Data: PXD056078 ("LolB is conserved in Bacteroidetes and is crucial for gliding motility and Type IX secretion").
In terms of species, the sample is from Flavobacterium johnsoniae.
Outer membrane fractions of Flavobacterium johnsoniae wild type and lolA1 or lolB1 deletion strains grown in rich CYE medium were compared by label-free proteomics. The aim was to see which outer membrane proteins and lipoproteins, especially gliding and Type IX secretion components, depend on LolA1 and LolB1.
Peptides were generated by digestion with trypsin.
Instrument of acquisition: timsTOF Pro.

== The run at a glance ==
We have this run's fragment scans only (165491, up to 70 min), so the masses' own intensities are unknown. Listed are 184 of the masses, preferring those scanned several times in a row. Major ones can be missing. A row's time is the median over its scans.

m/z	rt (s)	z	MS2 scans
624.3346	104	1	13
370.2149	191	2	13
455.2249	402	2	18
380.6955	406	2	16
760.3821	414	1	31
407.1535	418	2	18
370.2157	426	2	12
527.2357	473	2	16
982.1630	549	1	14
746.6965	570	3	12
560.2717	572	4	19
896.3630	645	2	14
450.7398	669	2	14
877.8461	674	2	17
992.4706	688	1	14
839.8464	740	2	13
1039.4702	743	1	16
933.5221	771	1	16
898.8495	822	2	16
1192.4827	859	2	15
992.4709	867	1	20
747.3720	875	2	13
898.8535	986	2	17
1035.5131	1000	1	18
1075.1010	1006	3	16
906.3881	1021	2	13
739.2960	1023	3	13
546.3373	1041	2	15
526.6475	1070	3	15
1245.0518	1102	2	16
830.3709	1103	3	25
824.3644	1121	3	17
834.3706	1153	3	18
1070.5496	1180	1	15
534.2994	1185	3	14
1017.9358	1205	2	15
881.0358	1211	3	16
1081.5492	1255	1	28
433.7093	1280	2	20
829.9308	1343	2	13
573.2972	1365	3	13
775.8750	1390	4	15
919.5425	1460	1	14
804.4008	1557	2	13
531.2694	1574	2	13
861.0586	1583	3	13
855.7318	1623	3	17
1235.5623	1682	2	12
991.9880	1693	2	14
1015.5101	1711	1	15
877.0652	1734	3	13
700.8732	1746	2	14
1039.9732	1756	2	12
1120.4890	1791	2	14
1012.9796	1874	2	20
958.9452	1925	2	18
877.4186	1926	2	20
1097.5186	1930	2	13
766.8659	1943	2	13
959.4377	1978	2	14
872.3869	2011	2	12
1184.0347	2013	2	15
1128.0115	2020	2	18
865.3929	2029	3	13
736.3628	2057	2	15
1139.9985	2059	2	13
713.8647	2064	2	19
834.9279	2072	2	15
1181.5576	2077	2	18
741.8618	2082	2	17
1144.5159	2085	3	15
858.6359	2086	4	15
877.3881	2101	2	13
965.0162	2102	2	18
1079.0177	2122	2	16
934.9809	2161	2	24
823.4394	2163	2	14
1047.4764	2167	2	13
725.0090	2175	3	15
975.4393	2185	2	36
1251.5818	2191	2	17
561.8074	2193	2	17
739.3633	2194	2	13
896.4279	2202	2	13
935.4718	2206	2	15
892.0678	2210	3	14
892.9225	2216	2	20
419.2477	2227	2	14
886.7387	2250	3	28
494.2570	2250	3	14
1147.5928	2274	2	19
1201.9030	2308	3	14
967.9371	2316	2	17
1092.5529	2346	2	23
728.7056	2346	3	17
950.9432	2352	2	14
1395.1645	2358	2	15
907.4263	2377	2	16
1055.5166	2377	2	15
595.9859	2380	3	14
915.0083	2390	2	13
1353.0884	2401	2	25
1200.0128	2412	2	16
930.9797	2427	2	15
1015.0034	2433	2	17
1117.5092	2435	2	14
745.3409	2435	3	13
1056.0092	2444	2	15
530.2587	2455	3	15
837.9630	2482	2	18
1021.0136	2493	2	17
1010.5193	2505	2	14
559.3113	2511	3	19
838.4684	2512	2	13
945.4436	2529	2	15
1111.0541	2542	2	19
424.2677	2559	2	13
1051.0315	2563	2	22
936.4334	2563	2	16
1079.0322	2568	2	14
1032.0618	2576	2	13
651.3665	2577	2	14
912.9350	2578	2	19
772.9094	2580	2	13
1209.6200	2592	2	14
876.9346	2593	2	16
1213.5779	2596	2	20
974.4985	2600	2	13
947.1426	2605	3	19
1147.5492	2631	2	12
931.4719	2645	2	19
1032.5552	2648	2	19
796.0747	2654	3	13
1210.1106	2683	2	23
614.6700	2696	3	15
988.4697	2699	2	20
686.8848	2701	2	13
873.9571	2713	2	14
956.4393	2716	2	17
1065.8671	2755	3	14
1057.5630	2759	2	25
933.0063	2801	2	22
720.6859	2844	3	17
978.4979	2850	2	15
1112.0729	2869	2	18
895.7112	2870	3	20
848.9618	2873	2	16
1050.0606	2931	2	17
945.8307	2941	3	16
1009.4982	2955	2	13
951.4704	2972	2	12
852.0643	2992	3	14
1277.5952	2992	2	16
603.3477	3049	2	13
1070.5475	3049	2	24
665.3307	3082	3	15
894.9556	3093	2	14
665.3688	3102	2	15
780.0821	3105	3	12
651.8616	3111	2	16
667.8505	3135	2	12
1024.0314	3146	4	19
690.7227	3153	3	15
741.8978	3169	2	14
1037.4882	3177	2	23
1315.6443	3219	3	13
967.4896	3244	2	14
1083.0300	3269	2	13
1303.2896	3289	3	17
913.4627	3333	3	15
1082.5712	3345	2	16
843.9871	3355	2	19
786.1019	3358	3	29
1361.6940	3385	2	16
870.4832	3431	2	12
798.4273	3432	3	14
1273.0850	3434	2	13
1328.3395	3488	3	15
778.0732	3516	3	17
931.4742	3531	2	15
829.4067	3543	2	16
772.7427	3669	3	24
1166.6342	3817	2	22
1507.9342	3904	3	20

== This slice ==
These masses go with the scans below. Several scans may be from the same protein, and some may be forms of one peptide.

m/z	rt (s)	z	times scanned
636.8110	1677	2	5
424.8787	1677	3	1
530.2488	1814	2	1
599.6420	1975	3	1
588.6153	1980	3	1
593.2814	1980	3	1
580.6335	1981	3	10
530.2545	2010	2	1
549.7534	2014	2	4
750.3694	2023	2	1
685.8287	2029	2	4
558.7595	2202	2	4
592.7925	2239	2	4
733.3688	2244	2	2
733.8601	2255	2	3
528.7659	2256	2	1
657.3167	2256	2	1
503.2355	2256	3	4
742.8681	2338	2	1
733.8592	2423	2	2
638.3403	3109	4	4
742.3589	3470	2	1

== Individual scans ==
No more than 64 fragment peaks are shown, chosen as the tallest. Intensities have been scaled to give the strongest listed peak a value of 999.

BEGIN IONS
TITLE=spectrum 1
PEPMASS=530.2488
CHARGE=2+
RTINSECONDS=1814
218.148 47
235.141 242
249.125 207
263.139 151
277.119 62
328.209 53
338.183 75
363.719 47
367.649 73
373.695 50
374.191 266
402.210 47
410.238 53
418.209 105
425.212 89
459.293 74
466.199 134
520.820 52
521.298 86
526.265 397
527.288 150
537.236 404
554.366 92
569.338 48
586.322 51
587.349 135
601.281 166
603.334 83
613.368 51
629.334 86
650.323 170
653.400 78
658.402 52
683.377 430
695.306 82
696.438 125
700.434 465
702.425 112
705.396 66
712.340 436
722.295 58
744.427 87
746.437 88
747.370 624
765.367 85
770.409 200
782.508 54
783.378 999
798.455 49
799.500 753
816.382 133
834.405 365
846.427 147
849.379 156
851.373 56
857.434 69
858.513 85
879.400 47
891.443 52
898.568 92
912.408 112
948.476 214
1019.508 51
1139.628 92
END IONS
Leading candidate: FEAWTSYR
Conf.: firm
Other candidates: -
Fragment matches: {"338.183": "y2+", "425.212": "y3+", "526.265": "y4+", "712.340": "y5+", "783.378": "y6+", "912.408": "y7+", "277.119": "b2+", "695.306": "y5-NH3+", "765.367": "y6-H2O+", "249.125": "a2+"}

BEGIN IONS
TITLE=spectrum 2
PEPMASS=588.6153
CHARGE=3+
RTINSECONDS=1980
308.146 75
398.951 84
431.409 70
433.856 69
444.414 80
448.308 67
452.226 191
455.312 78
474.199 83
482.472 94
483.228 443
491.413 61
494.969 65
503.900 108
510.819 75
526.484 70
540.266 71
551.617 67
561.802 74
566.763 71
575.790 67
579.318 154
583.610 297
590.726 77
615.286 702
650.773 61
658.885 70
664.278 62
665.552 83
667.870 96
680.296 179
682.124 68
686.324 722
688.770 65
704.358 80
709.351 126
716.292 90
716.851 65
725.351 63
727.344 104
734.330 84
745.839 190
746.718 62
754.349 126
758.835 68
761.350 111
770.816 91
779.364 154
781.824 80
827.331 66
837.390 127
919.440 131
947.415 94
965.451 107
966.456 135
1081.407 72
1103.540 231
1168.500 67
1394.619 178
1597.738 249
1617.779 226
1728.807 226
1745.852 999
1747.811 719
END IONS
Leading candidate: QKIGEQAWIAYYNR with an aluminium ion in place of three protons (+23.958 Da) (unlocalised)
Conf.: good
Other candidates: -
Fragment matches: {"452.226": "y3+", "615.286": "y4+", "308.146": "y4++", "686.324": "y5+", "1394.619": "y11+", "754.349": "y12++", "779.364": "b7+", "965.451": "b8+", "483.228": "b8++", "745.839": "y12-NH3++", "1617.779": "y13-H2O+", "761.350": "b7-H2O+", "947.415": "b8-H2O+", "566.763": "b10-NH3++"}

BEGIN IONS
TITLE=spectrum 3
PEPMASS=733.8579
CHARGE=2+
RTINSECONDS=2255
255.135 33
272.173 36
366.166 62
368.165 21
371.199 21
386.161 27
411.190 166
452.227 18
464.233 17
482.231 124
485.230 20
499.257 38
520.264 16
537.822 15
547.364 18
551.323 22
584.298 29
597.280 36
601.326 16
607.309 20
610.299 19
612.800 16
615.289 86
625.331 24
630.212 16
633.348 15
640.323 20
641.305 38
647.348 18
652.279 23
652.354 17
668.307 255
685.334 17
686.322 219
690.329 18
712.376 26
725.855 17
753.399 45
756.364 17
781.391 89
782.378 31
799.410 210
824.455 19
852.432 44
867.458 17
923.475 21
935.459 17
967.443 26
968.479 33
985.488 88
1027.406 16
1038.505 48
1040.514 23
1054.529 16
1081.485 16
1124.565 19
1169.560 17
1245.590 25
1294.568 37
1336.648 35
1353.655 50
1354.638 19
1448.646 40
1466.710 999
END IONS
Relative to scan 2, this peptide measures about 297.12 Da lighter. Shared peaks include that scan's y3+, y4+ and y5+. Shifted by that mass: scan 2's b7+ to 482.231 (b5+ here).
Leading candidate: IGEQ(-nh3)AWIAYYNR
Conf.: fair
Other candidates: -
Fragment matches: {"452.227": "y3+", "615.289": "y4+", "686.322": "y5+", "799.410": "y6+", "985.488": "y7+", "411.190": "b4+", "482.231": "b5+", "668.307": "b6+", "781.391": "b7+", "852.432": "b8+", "597.280": "y4-H2O+", "782.378": "y6-NH3+", "968.479": "y7-NH3+", "753.399": "a7+", "1466.710": "p+"}

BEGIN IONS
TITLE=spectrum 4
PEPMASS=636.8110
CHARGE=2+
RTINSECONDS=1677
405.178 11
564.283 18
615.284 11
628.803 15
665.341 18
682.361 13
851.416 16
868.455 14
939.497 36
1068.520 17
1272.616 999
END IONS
Leading candidate: GFEAWTSYRR
Conf.: good
Other candidates: -
Fragment matches: {"682.361": "y5+", "868.455": "y6+", "939.497": "y7+", "1068.520": "y8+", "405.178": "b4+", "564.283": "y4-NH3+", "665.341": "y5-NH3+", "851.416": "y6-NH3+", "1272.616": "p+"}

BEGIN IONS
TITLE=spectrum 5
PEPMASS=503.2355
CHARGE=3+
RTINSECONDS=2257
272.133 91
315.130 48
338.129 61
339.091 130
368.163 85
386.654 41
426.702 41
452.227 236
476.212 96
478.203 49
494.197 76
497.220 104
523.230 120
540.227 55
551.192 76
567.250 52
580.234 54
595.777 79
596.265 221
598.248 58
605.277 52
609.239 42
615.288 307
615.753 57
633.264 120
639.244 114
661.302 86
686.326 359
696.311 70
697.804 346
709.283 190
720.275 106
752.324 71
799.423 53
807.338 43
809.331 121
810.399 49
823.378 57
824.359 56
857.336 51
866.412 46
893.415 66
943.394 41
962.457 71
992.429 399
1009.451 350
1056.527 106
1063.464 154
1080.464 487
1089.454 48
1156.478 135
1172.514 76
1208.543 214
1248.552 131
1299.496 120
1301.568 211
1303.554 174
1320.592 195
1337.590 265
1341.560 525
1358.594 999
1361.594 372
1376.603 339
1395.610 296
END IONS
Leading candidate: unassigned

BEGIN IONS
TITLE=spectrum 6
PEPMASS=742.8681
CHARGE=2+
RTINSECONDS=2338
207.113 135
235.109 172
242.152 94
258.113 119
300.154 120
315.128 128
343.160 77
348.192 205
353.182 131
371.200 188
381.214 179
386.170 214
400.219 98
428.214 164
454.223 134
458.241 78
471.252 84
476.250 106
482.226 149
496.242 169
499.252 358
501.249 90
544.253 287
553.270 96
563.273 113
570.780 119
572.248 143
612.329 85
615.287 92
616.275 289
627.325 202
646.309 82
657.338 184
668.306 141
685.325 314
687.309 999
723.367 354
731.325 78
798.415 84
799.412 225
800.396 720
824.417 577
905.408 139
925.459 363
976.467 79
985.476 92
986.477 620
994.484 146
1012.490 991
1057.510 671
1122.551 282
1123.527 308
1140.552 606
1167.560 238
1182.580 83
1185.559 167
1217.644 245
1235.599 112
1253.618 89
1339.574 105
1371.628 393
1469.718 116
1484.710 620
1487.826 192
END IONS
Leading candidate: IGEQAWIAYYN(deam)R
Conf.: good
Other candidates: -
Fragment matches: {"616.275": "y4+", "687.309": "y5+", "800.396": "y6+", "986.477": "y7+", "1057.510": "y8+", "1185.559": "y9+", "1371.628": "y11+", "300.154": "b3+", "428.214": "b4+", "499.252": "b5+", "685.325": "b6+", "798.415": "b7+", "482.226": "b5-NH3+", "668.306": "b6-NH3+", "400.219": "a4+", "657.338": "a6+", "1484.710": "p+", "315.128": "int GEQ", "348.192": "int IAY", "386.170": "int GEQA"}

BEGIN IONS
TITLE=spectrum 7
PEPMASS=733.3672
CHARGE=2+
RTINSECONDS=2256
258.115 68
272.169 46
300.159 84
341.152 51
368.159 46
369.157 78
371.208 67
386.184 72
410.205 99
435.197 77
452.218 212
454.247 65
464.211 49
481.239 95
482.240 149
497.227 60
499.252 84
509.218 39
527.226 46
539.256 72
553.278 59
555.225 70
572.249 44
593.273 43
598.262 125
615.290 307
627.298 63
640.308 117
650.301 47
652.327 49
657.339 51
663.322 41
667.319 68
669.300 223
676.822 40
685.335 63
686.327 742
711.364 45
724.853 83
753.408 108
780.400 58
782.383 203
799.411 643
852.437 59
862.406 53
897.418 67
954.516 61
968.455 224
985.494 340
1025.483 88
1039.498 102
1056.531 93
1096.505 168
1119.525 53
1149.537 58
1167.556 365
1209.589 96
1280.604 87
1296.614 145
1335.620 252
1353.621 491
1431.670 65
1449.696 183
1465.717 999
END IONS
Against scan 2, the neutral mass is about 298.10 Da lighter. Shared peaks include that scan's y3+, y4+ and y5+.
Leading candidate: IGE(-h2o)QAWIAYYNR
Conf.: fair
Other candidates: -
Fragment matches: {"452.218": "y3+", "615.290": "y4+", "686.327": "y5+", "799.411": "y6+", "985.494": "y7+", "1056.531": "y8+", "676.822": "y11++", "410.205": "b4+", "481.239": "b5+", "667.319": "b6+", "780.400": "b7+", "435.197": "y3-NH3+", "598.262": "y4-NH3+", "669.300": "y5-NH3+", "782.383": "y6-NH3+", "968.455": "y7-NH3+", "1039.498": "y8-NH3+", "1167.556": "y9-NH3+", "1335.620": "y11-NH3+", "464.211": "b5-NH3+", "650.301": "b6-NH3+", "724.853": "p-NH3++", "1465.717": "p+", "368.159": "int GE(-h2o)QA", "371.208": "int AWI", "386.184": "int QAW"}

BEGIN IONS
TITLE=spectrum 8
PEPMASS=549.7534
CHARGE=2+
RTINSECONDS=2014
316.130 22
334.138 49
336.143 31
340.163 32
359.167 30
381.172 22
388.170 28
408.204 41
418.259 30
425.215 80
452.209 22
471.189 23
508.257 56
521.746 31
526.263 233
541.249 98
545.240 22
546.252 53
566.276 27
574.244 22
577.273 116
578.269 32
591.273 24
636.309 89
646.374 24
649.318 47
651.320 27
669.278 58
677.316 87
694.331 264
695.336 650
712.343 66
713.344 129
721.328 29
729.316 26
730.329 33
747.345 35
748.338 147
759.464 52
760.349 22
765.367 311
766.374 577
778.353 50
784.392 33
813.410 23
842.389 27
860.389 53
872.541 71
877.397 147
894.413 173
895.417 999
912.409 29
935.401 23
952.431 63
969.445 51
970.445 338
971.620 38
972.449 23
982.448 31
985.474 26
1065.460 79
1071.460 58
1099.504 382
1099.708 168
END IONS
Leading candidate: no peptide assigned

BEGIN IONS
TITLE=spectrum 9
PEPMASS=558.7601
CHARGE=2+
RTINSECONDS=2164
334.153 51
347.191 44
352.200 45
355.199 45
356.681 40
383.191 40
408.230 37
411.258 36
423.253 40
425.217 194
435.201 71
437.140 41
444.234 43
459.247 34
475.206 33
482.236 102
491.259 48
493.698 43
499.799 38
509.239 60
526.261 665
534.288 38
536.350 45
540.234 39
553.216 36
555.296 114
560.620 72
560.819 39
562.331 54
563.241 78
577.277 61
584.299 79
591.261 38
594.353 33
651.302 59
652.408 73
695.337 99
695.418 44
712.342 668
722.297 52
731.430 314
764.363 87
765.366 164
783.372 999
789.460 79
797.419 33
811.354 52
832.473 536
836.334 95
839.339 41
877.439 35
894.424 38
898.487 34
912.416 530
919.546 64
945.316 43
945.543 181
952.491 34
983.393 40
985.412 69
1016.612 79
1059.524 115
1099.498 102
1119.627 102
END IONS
Compared with scan 1, the neutral mass is about 57.02 Da heavier. Shared peaks include scan 1's y3+, y4+, y5+, y6+ and y7+.
Leading candidate: GFEAWTSYR
Conf.: firm
Other candidates: -
Fragment matches: {"425.217": "y3+", "526.261": "y4+", "712.342": "y5+", "356.681": "y5++", "783.372": "y6+", "912.416": "y7+", "591.261": "b5+", "509.239": "y4-NH3+", "765.366": "y6-H2O+", "383.191": "y6-H2O++", "894.424": "y7-H2O+"}

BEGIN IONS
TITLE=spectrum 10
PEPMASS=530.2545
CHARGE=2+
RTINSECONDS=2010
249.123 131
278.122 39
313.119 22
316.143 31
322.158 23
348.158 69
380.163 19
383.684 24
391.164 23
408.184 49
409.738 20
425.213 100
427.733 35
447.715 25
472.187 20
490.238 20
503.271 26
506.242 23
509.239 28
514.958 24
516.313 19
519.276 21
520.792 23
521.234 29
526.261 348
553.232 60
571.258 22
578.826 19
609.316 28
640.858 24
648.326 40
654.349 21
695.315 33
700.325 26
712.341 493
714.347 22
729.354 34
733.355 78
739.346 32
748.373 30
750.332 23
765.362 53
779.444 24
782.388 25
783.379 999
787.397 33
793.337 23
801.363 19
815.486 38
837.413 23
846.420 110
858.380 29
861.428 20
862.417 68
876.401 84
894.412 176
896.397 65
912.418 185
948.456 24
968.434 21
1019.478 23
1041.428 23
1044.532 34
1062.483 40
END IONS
Same precursor as scan 1, but 3 min later. The peaks in common include that scan's y3+, y4+, y5+, y6+ and y7+.
Leading candidate: FEAWTSYR
Conf.: good
Other candidates: -
Fragment matches: {"425.213": "y3+", "526.261": "y4+", "712.341": "y5+", "783.379": "y6+", "912.418": "y7+", "348.158": "b3+", "408.184": "y3-NH3+", "509.239": "y4-NH3+", "695.315": "y5-NH3+", "765.362": "y6-H2O+", "383.684": "y6-NH3++", "894.412": "y7-H2O+", "249.123": "a2+"}

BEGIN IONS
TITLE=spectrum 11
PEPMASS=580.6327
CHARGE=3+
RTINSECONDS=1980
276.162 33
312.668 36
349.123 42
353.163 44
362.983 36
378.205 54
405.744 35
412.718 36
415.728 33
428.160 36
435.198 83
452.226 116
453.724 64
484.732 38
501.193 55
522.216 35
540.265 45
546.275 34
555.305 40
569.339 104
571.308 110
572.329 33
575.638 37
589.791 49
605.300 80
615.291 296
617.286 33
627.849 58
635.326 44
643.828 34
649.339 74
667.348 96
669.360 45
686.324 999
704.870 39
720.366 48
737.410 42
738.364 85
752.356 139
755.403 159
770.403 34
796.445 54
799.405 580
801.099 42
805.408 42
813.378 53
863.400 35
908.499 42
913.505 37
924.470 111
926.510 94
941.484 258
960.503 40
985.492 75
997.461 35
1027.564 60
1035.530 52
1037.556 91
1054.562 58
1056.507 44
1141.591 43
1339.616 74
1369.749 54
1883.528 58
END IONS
Relative to scan 2, the neutral mass is about 23.95 Da lighter. The peaks in common include scan 2's y3+, y4+ and y5+. Shifted by that mass: that scan's b7+ to 755.403, b8+ to 941.484.
Leading candidate: QKIGEQAWIAYYNR
Conf.: good
Other candidates: -
Fragment matches: {"452.226": "y3+", "615.291": "y4+", "686.324": "y5+", "799.405": "y6+", "985.492": "y7+", "1056.507": "y8+", "755.403": "b7+", "378.205": "b7++", "941.484": "b8+", "1054.562": "b9+", "435.198": "y3-NH3+", "484.732": "y7-NH3++", "667.348": "b6-NH3+", "738.364": "b7-NH3+", "924.470": "b8-NH3+", "1037.556": "b9-NH3+"}

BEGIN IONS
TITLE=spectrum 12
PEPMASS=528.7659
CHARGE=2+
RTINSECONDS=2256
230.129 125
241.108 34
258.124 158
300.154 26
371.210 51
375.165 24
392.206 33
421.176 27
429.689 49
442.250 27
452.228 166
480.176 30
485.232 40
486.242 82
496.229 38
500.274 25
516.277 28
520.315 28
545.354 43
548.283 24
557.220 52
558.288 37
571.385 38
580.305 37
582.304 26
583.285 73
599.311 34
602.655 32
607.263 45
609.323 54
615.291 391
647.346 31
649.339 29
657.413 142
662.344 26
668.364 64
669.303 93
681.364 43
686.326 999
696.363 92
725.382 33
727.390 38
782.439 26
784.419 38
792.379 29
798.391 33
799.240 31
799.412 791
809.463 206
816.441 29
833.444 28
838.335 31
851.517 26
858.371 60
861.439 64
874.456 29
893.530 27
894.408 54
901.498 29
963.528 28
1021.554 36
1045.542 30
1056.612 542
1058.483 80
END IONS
Against scan 11, the neutral mass is about 683.36 Da lighter. Shared peaks include that scan's y3+, y4+, y5+ and y6+. Shifted by that mass: scan 11's b8+ to 258.124 (b2+ here), b9+ to 371.210 (b3+ here).
Leading candidate: AWIAYYNR
Conf.: good
Other candidates: -
Fragment matches: {"452.228": "y3+", "615.291": "y4+", "686.326": "y5+", "799.412": "y6+", "258.124": "b2+", "371.210": "b3+", "442.250": "b4+", "669.303": "y5-NH3+", "230.129": "a2+"}

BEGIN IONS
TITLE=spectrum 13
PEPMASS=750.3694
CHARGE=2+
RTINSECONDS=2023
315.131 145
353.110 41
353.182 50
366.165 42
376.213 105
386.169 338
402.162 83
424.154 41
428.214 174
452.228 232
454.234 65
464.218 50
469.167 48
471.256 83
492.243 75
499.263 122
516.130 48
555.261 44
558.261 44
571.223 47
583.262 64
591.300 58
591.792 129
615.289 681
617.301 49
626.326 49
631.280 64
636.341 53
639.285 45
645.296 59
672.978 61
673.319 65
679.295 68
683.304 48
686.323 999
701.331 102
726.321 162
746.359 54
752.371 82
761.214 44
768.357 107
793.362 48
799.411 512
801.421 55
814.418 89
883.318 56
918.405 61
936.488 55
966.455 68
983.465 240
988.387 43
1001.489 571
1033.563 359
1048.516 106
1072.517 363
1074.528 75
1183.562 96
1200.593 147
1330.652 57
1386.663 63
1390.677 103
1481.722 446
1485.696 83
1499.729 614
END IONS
Relative to scan 6, this peptide measures about 15.00 Da heavier. Shared peaks include that scan's b4+ and b5+. Moved by the same mass: scan 6's y7+ to 1001.489, y8+ to 1072.517.
Leading candidate: IGEQAW(ox)IAYYNR
Conf.: good
Other candidates: -
Fragment matches: {"452.228": "y3+", "615.289": "y4+", "686.323": "y5+", "799.411": "y6+", "1001.489": "y7+", "1072.517": "y8+", "1200.593": "y9+", "1386.663": "y11+", "428.214": "b4+", "499.263": "b5+", "701.331": "b6+", "814.418": "b7+", "1048.516": "b9+", "1183.562": "y9-NH3+", "683.304": "b6-H2O+", "471.256": "a5+", "1499.729": "p+", "315.131": "int GEQ", "386.169": "int GEQA"}

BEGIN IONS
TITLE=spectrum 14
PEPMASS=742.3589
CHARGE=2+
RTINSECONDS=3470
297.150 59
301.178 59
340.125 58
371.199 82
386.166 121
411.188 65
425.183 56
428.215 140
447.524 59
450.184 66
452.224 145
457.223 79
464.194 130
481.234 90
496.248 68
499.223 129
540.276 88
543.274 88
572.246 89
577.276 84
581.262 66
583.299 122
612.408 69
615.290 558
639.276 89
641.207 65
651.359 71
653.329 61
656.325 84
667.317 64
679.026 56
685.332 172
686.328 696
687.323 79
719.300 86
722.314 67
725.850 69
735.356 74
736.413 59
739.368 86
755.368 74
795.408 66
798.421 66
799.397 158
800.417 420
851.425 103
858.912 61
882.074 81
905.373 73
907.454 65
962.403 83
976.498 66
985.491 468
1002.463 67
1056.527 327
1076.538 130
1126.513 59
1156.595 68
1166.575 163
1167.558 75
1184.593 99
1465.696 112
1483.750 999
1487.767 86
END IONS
Against scan 6, this peptide measures about 1.02 Da lighter. Recurring here: that scan's b4+, b6+ and b7+.
Leading candidate: IGEQAWIAYYNR
Conf.: good
Other candidates: -
Fragment matches: {"452.224": "y3+", "615.290": "y4+", "686.328": "y5+", "985.491": "y7+", "1056.527": "y8+", "1184.593": "y9+", "428.215": "b4+", "685.332": "b6+", "798.421": "b7+", "1167.558": "y9-NH3+", "411.188": "b4-NH3+", "667.317": "b6-H2O+", "386.166": "int GEQA"}

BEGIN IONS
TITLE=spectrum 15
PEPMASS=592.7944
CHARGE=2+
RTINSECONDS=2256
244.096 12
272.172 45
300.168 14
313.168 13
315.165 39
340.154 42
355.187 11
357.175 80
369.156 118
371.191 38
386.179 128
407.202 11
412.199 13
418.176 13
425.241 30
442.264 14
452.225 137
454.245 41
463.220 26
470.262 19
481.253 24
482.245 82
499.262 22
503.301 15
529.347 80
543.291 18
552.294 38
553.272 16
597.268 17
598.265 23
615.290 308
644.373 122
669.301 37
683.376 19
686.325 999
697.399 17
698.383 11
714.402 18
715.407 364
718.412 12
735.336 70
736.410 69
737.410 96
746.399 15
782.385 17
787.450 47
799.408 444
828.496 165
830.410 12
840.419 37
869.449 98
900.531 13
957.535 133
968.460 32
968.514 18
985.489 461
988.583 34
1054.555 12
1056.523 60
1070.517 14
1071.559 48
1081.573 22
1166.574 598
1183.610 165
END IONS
Relative to scan 12, this peptide measures about 128.06 Da heavier. The peaks in common include that scan's y3+, y4+, y5+ and y6+. Moved by the same mass: scan 12's b2+ to 386.179 (b3+ here), b3+ to 499.262 (b4+ here).
Leading candidate: QAWIAYYNR
Conf.: firm
Other candidates: -
Fragment matches: {"452.225": "y3+", "615.290": "y4+", "686.325": "y5+", "799.408": "y6+", "985.489": "y7+", "1056.523": "y8+", "386.179": "b3+", "499.262": "b4+", "598.265": "y4-NH3+", "669.301": "y5-NH3+", "782.385": "y6-NH3+", "968.460": "y7-NH3+", "369.156": "b3-NH3+", "481.253": "b4-H2O+", "552.294": "b5-H2O+", "553.272": "b5-NH3+", "300.168": "int WI"}

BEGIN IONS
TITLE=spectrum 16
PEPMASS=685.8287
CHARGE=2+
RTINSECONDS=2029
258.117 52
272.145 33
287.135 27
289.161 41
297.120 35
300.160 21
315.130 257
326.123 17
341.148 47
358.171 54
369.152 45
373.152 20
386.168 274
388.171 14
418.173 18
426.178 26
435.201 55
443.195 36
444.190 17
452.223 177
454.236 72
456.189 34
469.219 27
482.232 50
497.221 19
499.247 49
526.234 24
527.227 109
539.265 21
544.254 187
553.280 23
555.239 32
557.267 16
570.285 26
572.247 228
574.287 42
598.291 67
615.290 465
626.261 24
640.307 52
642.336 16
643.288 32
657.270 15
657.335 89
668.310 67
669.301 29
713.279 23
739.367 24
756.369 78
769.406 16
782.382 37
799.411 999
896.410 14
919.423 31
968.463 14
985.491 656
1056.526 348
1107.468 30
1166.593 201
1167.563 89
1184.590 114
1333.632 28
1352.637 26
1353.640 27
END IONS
Compared with scan 14, this peptide measures about 113.06 Da lighter. The peaks in common include that scan's y3+, y4+, y7+, y8+ and y9+.
Leading candidate: GEQAWIAYYNR
Conf.: firm
Other candidates: -
Fragment matches: {"289.161": "y2+", "452.223": "y3+", "615.290": "y4+", "799.411": "y6+", "985.491": "y7+", "1056.526": "y8+", "1184.590": "y9+", "315.130": "b3+", "386.168": "b4+", "572.247": "b5+", "756.369": "b7+", "435.201": "y3-NH3+", "669.301": "y5-NH3+", "782.382": "y6-NH3+", "968.463": "y7-NH3+", "1167.563": "y9-NH3+", "297.120": "b3-H2O+", "668.310": "b6-NH3+", "287.135": "a3+", "358.171": "a4+", "544.254": "a5+"}

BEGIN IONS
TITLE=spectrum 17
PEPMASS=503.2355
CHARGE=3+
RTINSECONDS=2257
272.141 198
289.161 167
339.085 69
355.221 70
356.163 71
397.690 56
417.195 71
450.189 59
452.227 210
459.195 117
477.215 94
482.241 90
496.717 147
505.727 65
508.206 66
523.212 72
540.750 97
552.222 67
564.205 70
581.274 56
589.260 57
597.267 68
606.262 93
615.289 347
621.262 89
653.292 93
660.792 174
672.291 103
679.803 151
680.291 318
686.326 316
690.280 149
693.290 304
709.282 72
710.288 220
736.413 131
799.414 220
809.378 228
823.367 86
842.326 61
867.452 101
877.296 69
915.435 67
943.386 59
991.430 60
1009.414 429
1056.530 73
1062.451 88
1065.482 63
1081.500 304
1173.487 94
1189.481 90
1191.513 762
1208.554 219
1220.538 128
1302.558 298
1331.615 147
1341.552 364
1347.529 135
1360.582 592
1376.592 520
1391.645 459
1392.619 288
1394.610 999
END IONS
Compared with scan 14, this peptide measures about 23.98 Da heavier. Recurring here: that scan's y3+, y4+, y5+ and y8+.
Leading candidate: IGEQAWIAYYNR, carrying an aluminium ion in place of three protons (+23.958 Da) at an undetermined site
Conf.: good
Other candidates: -
Fragment matches: {"289.161": "y2+", "452.227": "y3+", "615.289": "y4+", "686.326": "y5+", "799.414": "y6+", "1056.530": "y8+", "1394.610": "y11+", "523.212": "b5+", "709.282": "b6+", "660.792": "y10-NH3++", "1376.592": "y11-H2O+"}

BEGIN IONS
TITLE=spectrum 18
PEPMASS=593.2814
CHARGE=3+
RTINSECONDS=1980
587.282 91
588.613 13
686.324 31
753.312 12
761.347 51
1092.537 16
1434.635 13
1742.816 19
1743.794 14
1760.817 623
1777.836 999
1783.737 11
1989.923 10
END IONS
Leading candidate: QKIGEQAWIAYYNR, carrying a calcium ion in place of two protons (+37.947 Da) at an undetermined site
Conf.: speculative
Other candidates: -
Fragment matches: {"686.324": "y5+", "761.347": "y12++", "587.282": "p-H2O+++", "1777.836": "p+"}

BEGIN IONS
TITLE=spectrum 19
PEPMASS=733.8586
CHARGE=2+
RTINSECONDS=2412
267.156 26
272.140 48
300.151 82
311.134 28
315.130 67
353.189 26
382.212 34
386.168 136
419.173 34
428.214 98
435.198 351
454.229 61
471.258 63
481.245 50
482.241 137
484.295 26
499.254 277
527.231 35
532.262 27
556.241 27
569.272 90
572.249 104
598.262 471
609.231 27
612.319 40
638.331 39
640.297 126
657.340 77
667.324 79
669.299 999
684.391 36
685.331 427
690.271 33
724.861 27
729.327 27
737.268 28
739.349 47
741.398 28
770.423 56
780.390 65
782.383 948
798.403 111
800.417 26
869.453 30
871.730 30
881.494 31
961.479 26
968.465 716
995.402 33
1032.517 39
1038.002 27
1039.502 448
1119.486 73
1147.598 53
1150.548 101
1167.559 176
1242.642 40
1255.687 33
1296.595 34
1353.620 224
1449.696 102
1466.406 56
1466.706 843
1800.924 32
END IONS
Against scan 6, this peptide measures about 18.02 Da lighter. The peaks in common include that scan's b3+, b4+, b5+ and b6+. Shifted by that mass: that scan's y4+ to 598.262, y5+ to 669.299, y6+ to 782.383, y7+ to 968.465, y8+ to 1039.502.
Leading candidate: IGEQAWIAYYN(-nh3)R
Conf.: fair
Other candidates: -
Fragment matches: {"435.198": "y3+", "598.262": "y4+", "669.299": "y5+", "782.383": "y6+", "968.465": "y7+", "1039.502": "y8+", "1167.559": "y9+", "1296.595": "y10+", "1353.620": "y11+", "300.151": "b3+", "428.214": "b4+", "499.254": "b5+", "685.331": "b6+", "869.453": "b8+", "1032.517": "b9+", "640.297": "y10-NH3++", "481.245": "b5-H2O+", "667.324": "b6-H2O+", "471.258": "a5+", "657.340": "a6+", "1466.706": "p+", "315.130": "int GEQ", "386.168": "int GEQA"}

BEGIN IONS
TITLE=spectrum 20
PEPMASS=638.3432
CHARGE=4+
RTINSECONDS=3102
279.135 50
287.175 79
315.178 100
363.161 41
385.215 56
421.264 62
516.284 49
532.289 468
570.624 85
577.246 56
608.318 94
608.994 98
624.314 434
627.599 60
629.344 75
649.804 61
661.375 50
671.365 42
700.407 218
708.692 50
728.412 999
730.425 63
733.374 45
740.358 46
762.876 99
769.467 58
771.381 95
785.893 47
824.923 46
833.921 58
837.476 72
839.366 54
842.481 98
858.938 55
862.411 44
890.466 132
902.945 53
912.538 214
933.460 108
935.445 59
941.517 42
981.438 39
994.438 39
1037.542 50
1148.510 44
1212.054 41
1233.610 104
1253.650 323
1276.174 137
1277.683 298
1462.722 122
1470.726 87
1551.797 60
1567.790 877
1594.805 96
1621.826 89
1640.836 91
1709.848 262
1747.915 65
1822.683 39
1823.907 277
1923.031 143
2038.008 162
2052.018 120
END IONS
Leading candidate: RLDFPVLAAPAVTFGDITEVPKR with a potassium ion in place of a proton (+37.956 Da) (unlocalised)
Conf.: tentative
Other candidates: -
Fragment matches: {"1470.726": "y13+", "1567.790": "y14+", "1709.848": "y16+", "570.624": "y16+++", "608.318": "y17+++", "385.215": "b3+", "532.289": "b4+", "629.344": "b5+", "315.178": "b5++", "728.412": "b6+", "912.538": "b8+", "2052.018": "b19+", "1621.826": "y15-NH3+", "902.945": "b17-NH3++", "516.284": "int PAVTF"}

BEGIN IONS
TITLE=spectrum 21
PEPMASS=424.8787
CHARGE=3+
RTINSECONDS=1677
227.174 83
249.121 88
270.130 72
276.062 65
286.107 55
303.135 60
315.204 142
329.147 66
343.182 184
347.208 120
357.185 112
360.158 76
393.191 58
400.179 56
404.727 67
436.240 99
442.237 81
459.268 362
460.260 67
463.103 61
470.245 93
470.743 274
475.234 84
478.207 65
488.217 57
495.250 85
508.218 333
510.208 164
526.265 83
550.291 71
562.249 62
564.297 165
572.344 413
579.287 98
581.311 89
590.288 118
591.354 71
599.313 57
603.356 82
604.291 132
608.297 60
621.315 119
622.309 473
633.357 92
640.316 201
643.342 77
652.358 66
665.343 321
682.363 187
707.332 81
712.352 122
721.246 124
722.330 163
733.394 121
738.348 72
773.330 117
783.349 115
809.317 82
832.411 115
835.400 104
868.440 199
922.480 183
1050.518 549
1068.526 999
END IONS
The same neutral mass as scan 4, in a different charge state and at about the same time. The peaks in common include scan 4's y5+, y6+ and y8+.
Leading candidate: GFEAWTSYRR
Conf.: firm
Other candidates: -
Fragment matches: {"581.311": "y4+", "682.363": "y5+", "868.440": "y6+", "470.245": "y7++", "1068.526": "y8+", "608.297": "y9++", "564.297": "y4-NH3+", "665.343": "y5-NH3+", "1050.518": "y8-H2O+", "488.217": "int EAWT"}

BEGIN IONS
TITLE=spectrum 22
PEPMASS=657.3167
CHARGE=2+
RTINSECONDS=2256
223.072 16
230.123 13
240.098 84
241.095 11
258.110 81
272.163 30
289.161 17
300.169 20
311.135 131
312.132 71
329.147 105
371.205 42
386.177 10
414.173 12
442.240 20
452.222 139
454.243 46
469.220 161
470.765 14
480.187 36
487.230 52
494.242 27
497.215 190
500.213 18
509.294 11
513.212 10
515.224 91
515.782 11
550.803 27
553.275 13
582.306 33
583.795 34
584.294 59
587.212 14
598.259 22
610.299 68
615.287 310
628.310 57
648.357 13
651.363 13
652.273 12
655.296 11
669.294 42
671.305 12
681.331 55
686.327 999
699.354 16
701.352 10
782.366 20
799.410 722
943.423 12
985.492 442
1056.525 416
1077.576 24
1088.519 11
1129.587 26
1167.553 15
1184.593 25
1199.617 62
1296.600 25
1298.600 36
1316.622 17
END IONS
Relative to scan 16, the neutral mass is about 57.02 Da lighter. Shared peaks include that scan's y2+, y3+, y4+, y6+, y7+, y8+ and y9+. Shifted by that mass: scan 16's b3+ to 258.110 (b2+ here), b4+ to 329.147 (b3+ here), b5+ to 515.224 (b4+ here), b7+ to 699.354 (b6+ here).
Leading candidate: EQAWIAYYNR
Conf.: firm
Other candidates: -
Fragment matches: {"289.161": "y2+", "452.222": "y3+", "615.287": "y4+", "686.327": "y5+", "799.410": "y6+", "985.492": "y7+", "1056.525": "y8+", "1184.593": "y9+", "258.110": "b2+", "329.147": "b3+", "515.224": "b4+", "628.310": "b5+", "699.354": "b6+", "598.259": "y4-NH3+", "669.294": "y5-NH3+", "1167.553": "y9-NH3+", "584.294": "y9-NH3++", "240.098": "b2-H2O+", "311.135": "b3-H2O+", "497.215": "b4-H2O+", "610.299": "b5-H2O+", "681.331": "b6-H2O+", "487.230": "a4+", "300.169": "int WI"}

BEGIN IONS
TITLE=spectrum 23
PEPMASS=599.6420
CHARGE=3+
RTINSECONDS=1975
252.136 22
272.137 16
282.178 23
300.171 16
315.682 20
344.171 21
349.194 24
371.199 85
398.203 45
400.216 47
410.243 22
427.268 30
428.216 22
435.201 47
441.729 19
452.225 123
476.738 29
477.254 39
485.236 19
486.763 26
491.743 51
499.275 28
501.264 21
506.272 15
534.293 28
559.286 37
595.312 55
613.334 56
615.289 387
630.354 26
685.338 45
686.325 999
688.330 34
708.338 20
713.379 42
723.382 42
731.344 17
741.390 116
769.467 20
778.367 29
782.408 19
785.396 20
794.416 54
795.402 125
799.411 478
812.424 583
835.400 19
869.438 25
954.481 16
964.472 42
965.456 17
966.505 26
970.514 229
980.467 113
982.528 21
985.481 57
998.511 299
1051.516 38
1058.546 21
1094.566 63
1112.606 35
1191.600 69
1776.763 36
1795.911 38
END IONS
Against scan 11, the neutral mass is about 57.03 Da heavier. The peaks in common include that scan's y3+, y4+, y5+, y6+ and y7+. Moved by the same mass: that scan's b7+ to 812.424, b8+ to 998.511.
Leading candidate: QK(cam)IGEQAWIAYYNR
Conf.: tentative
Other candidates: (cam)-QKIGEQAWIAYYNR, speculative
The fragments leave the site open.
Fragment matches (top candidate): {"452.225": "y3+", "615.289": "y4+", "686.325": "y5+", "799.411": "y6+", "400.216": "y6++", "985.481": "y7+", "427.268": "b3+", "613.334": "b5+", "741.390": "b6+", "371.199": "b6++", "812.424": "b7+", "998.511": "b8+", "272.137": "y2-NH3+", "435.201": "y3-NH3+", "410.243": "b3-NH3+", "595.312": "b5-H2O+", "723.382": "b6-H2O+", "794.416": "b7-H2O+", "795.402": "b7-NH3+", "398.203": "b7-NH3++", "1094.566": "b9-NH3+", "970.514": "a8+", "300.171": "int WI", "428.216": "int IGEQ"}

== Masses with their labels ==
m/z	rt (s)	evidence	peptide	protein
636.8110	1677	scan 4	GFEAWTSYRR	RagB/SusD domain protein (A5FMX2)
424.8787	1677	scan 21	GFEAWTSYRR	RagB/SusD domain protein (A5FMX2)
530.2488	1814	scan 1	FEAWTSYR	RagB/SusD domain protein (A5FMX2)
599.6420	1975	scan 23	QK(cam)IGEQAWIAYYNR (uncertain)	RagB/SusD domain protein (A5FMX2), if the peptide is right
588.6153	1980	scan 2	QKIGEQAWIAYYNR + an aluminium ion in place of three protons (+23.958 Da) (site open)	RagB/SusD domain protein (A5FMX2)
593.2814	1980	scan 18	QKIGEQAWIAYYNR with a calcium ion in place of two protons (+37.947 Da); the site is not settled (only a guess)	RagB/SusD domain protein (A5FMX2), if the peptide is right
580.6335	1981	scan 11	QKIGEQAWIAYYNR	RagB/SusD domain protein (A5FMX2)
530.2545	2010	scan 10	FEAWTSYR	RagB/SusD domain protein (A5FMX2)
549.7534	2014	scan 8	not assigned	-
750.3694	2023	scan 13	IGEQAW(ox)IAYYNR	RagB/SusD domain protein (A5FMX2)
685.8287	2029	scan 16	GEQAWIAYYNR	RagB/SusD domain protein (A5FMX2)
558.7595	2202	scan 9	GFEAWTSYR	RagB/SusD domain protein (A5FMX2)
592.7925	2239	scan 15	QAWIAYYNR	RagB/SusD domain protein (A5FMX2)
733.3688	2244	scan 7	IGE(-h2o)QAWIAYYNR (uncertain)	RagB/SusD domain protein (A5FMX2), if the peptide is right
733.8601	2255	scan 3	IGEQ(-nh3)AWIAYYNR (uncertain)	RagB/SusD domain protein (A5FMX2), if the peptide is right
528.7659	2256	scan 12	AWIAYYNR	RagB/SusD domain protein (A5FMX2)
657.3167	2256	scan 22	EQAWIAYYNR	RagB/SusD domain protein (A5FMX2)
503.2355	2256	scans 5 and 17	IGEQAWIAYYNR with an aluminium ion in place of three protons (+23.958 Da); the site is not settled	RagB/SusD domain protein (A5FMX2)
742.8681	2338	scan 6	IGEQAWIAYYN(deam)R	RagB/SusD domain protein (A5FMX2)
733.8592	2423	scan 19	IGEQAWIAYYN(-nh3)R (uncertain)	RagB/SusD domain protein (A5FMX2), if the peptide is right
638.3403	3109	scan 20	RLDFPVLAAPAVTFGDITEVPKR with a potassium ion in place of a proton (+37.956 Da); the site is not settled (only a guess)	RagB/SusD domain protein (A5FMX2), if the peptide is right
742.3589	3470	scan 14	IGEQAWIAYYNR	RagB/SusD domain protein (A5FMX2)

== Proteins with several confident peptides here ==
- Scans 1, 2, 4, 6, 9, 10, 11, 12, 13, 14, 15, 16, 17, 21 and 22: 9 peptides of RagB/SusD domain protein (Fjoh_0404, A5FMX2). These scans cover residues 407-430 of its 488 residues. Scans 3, 7, 18, 19, 20 and 23 may belong here too.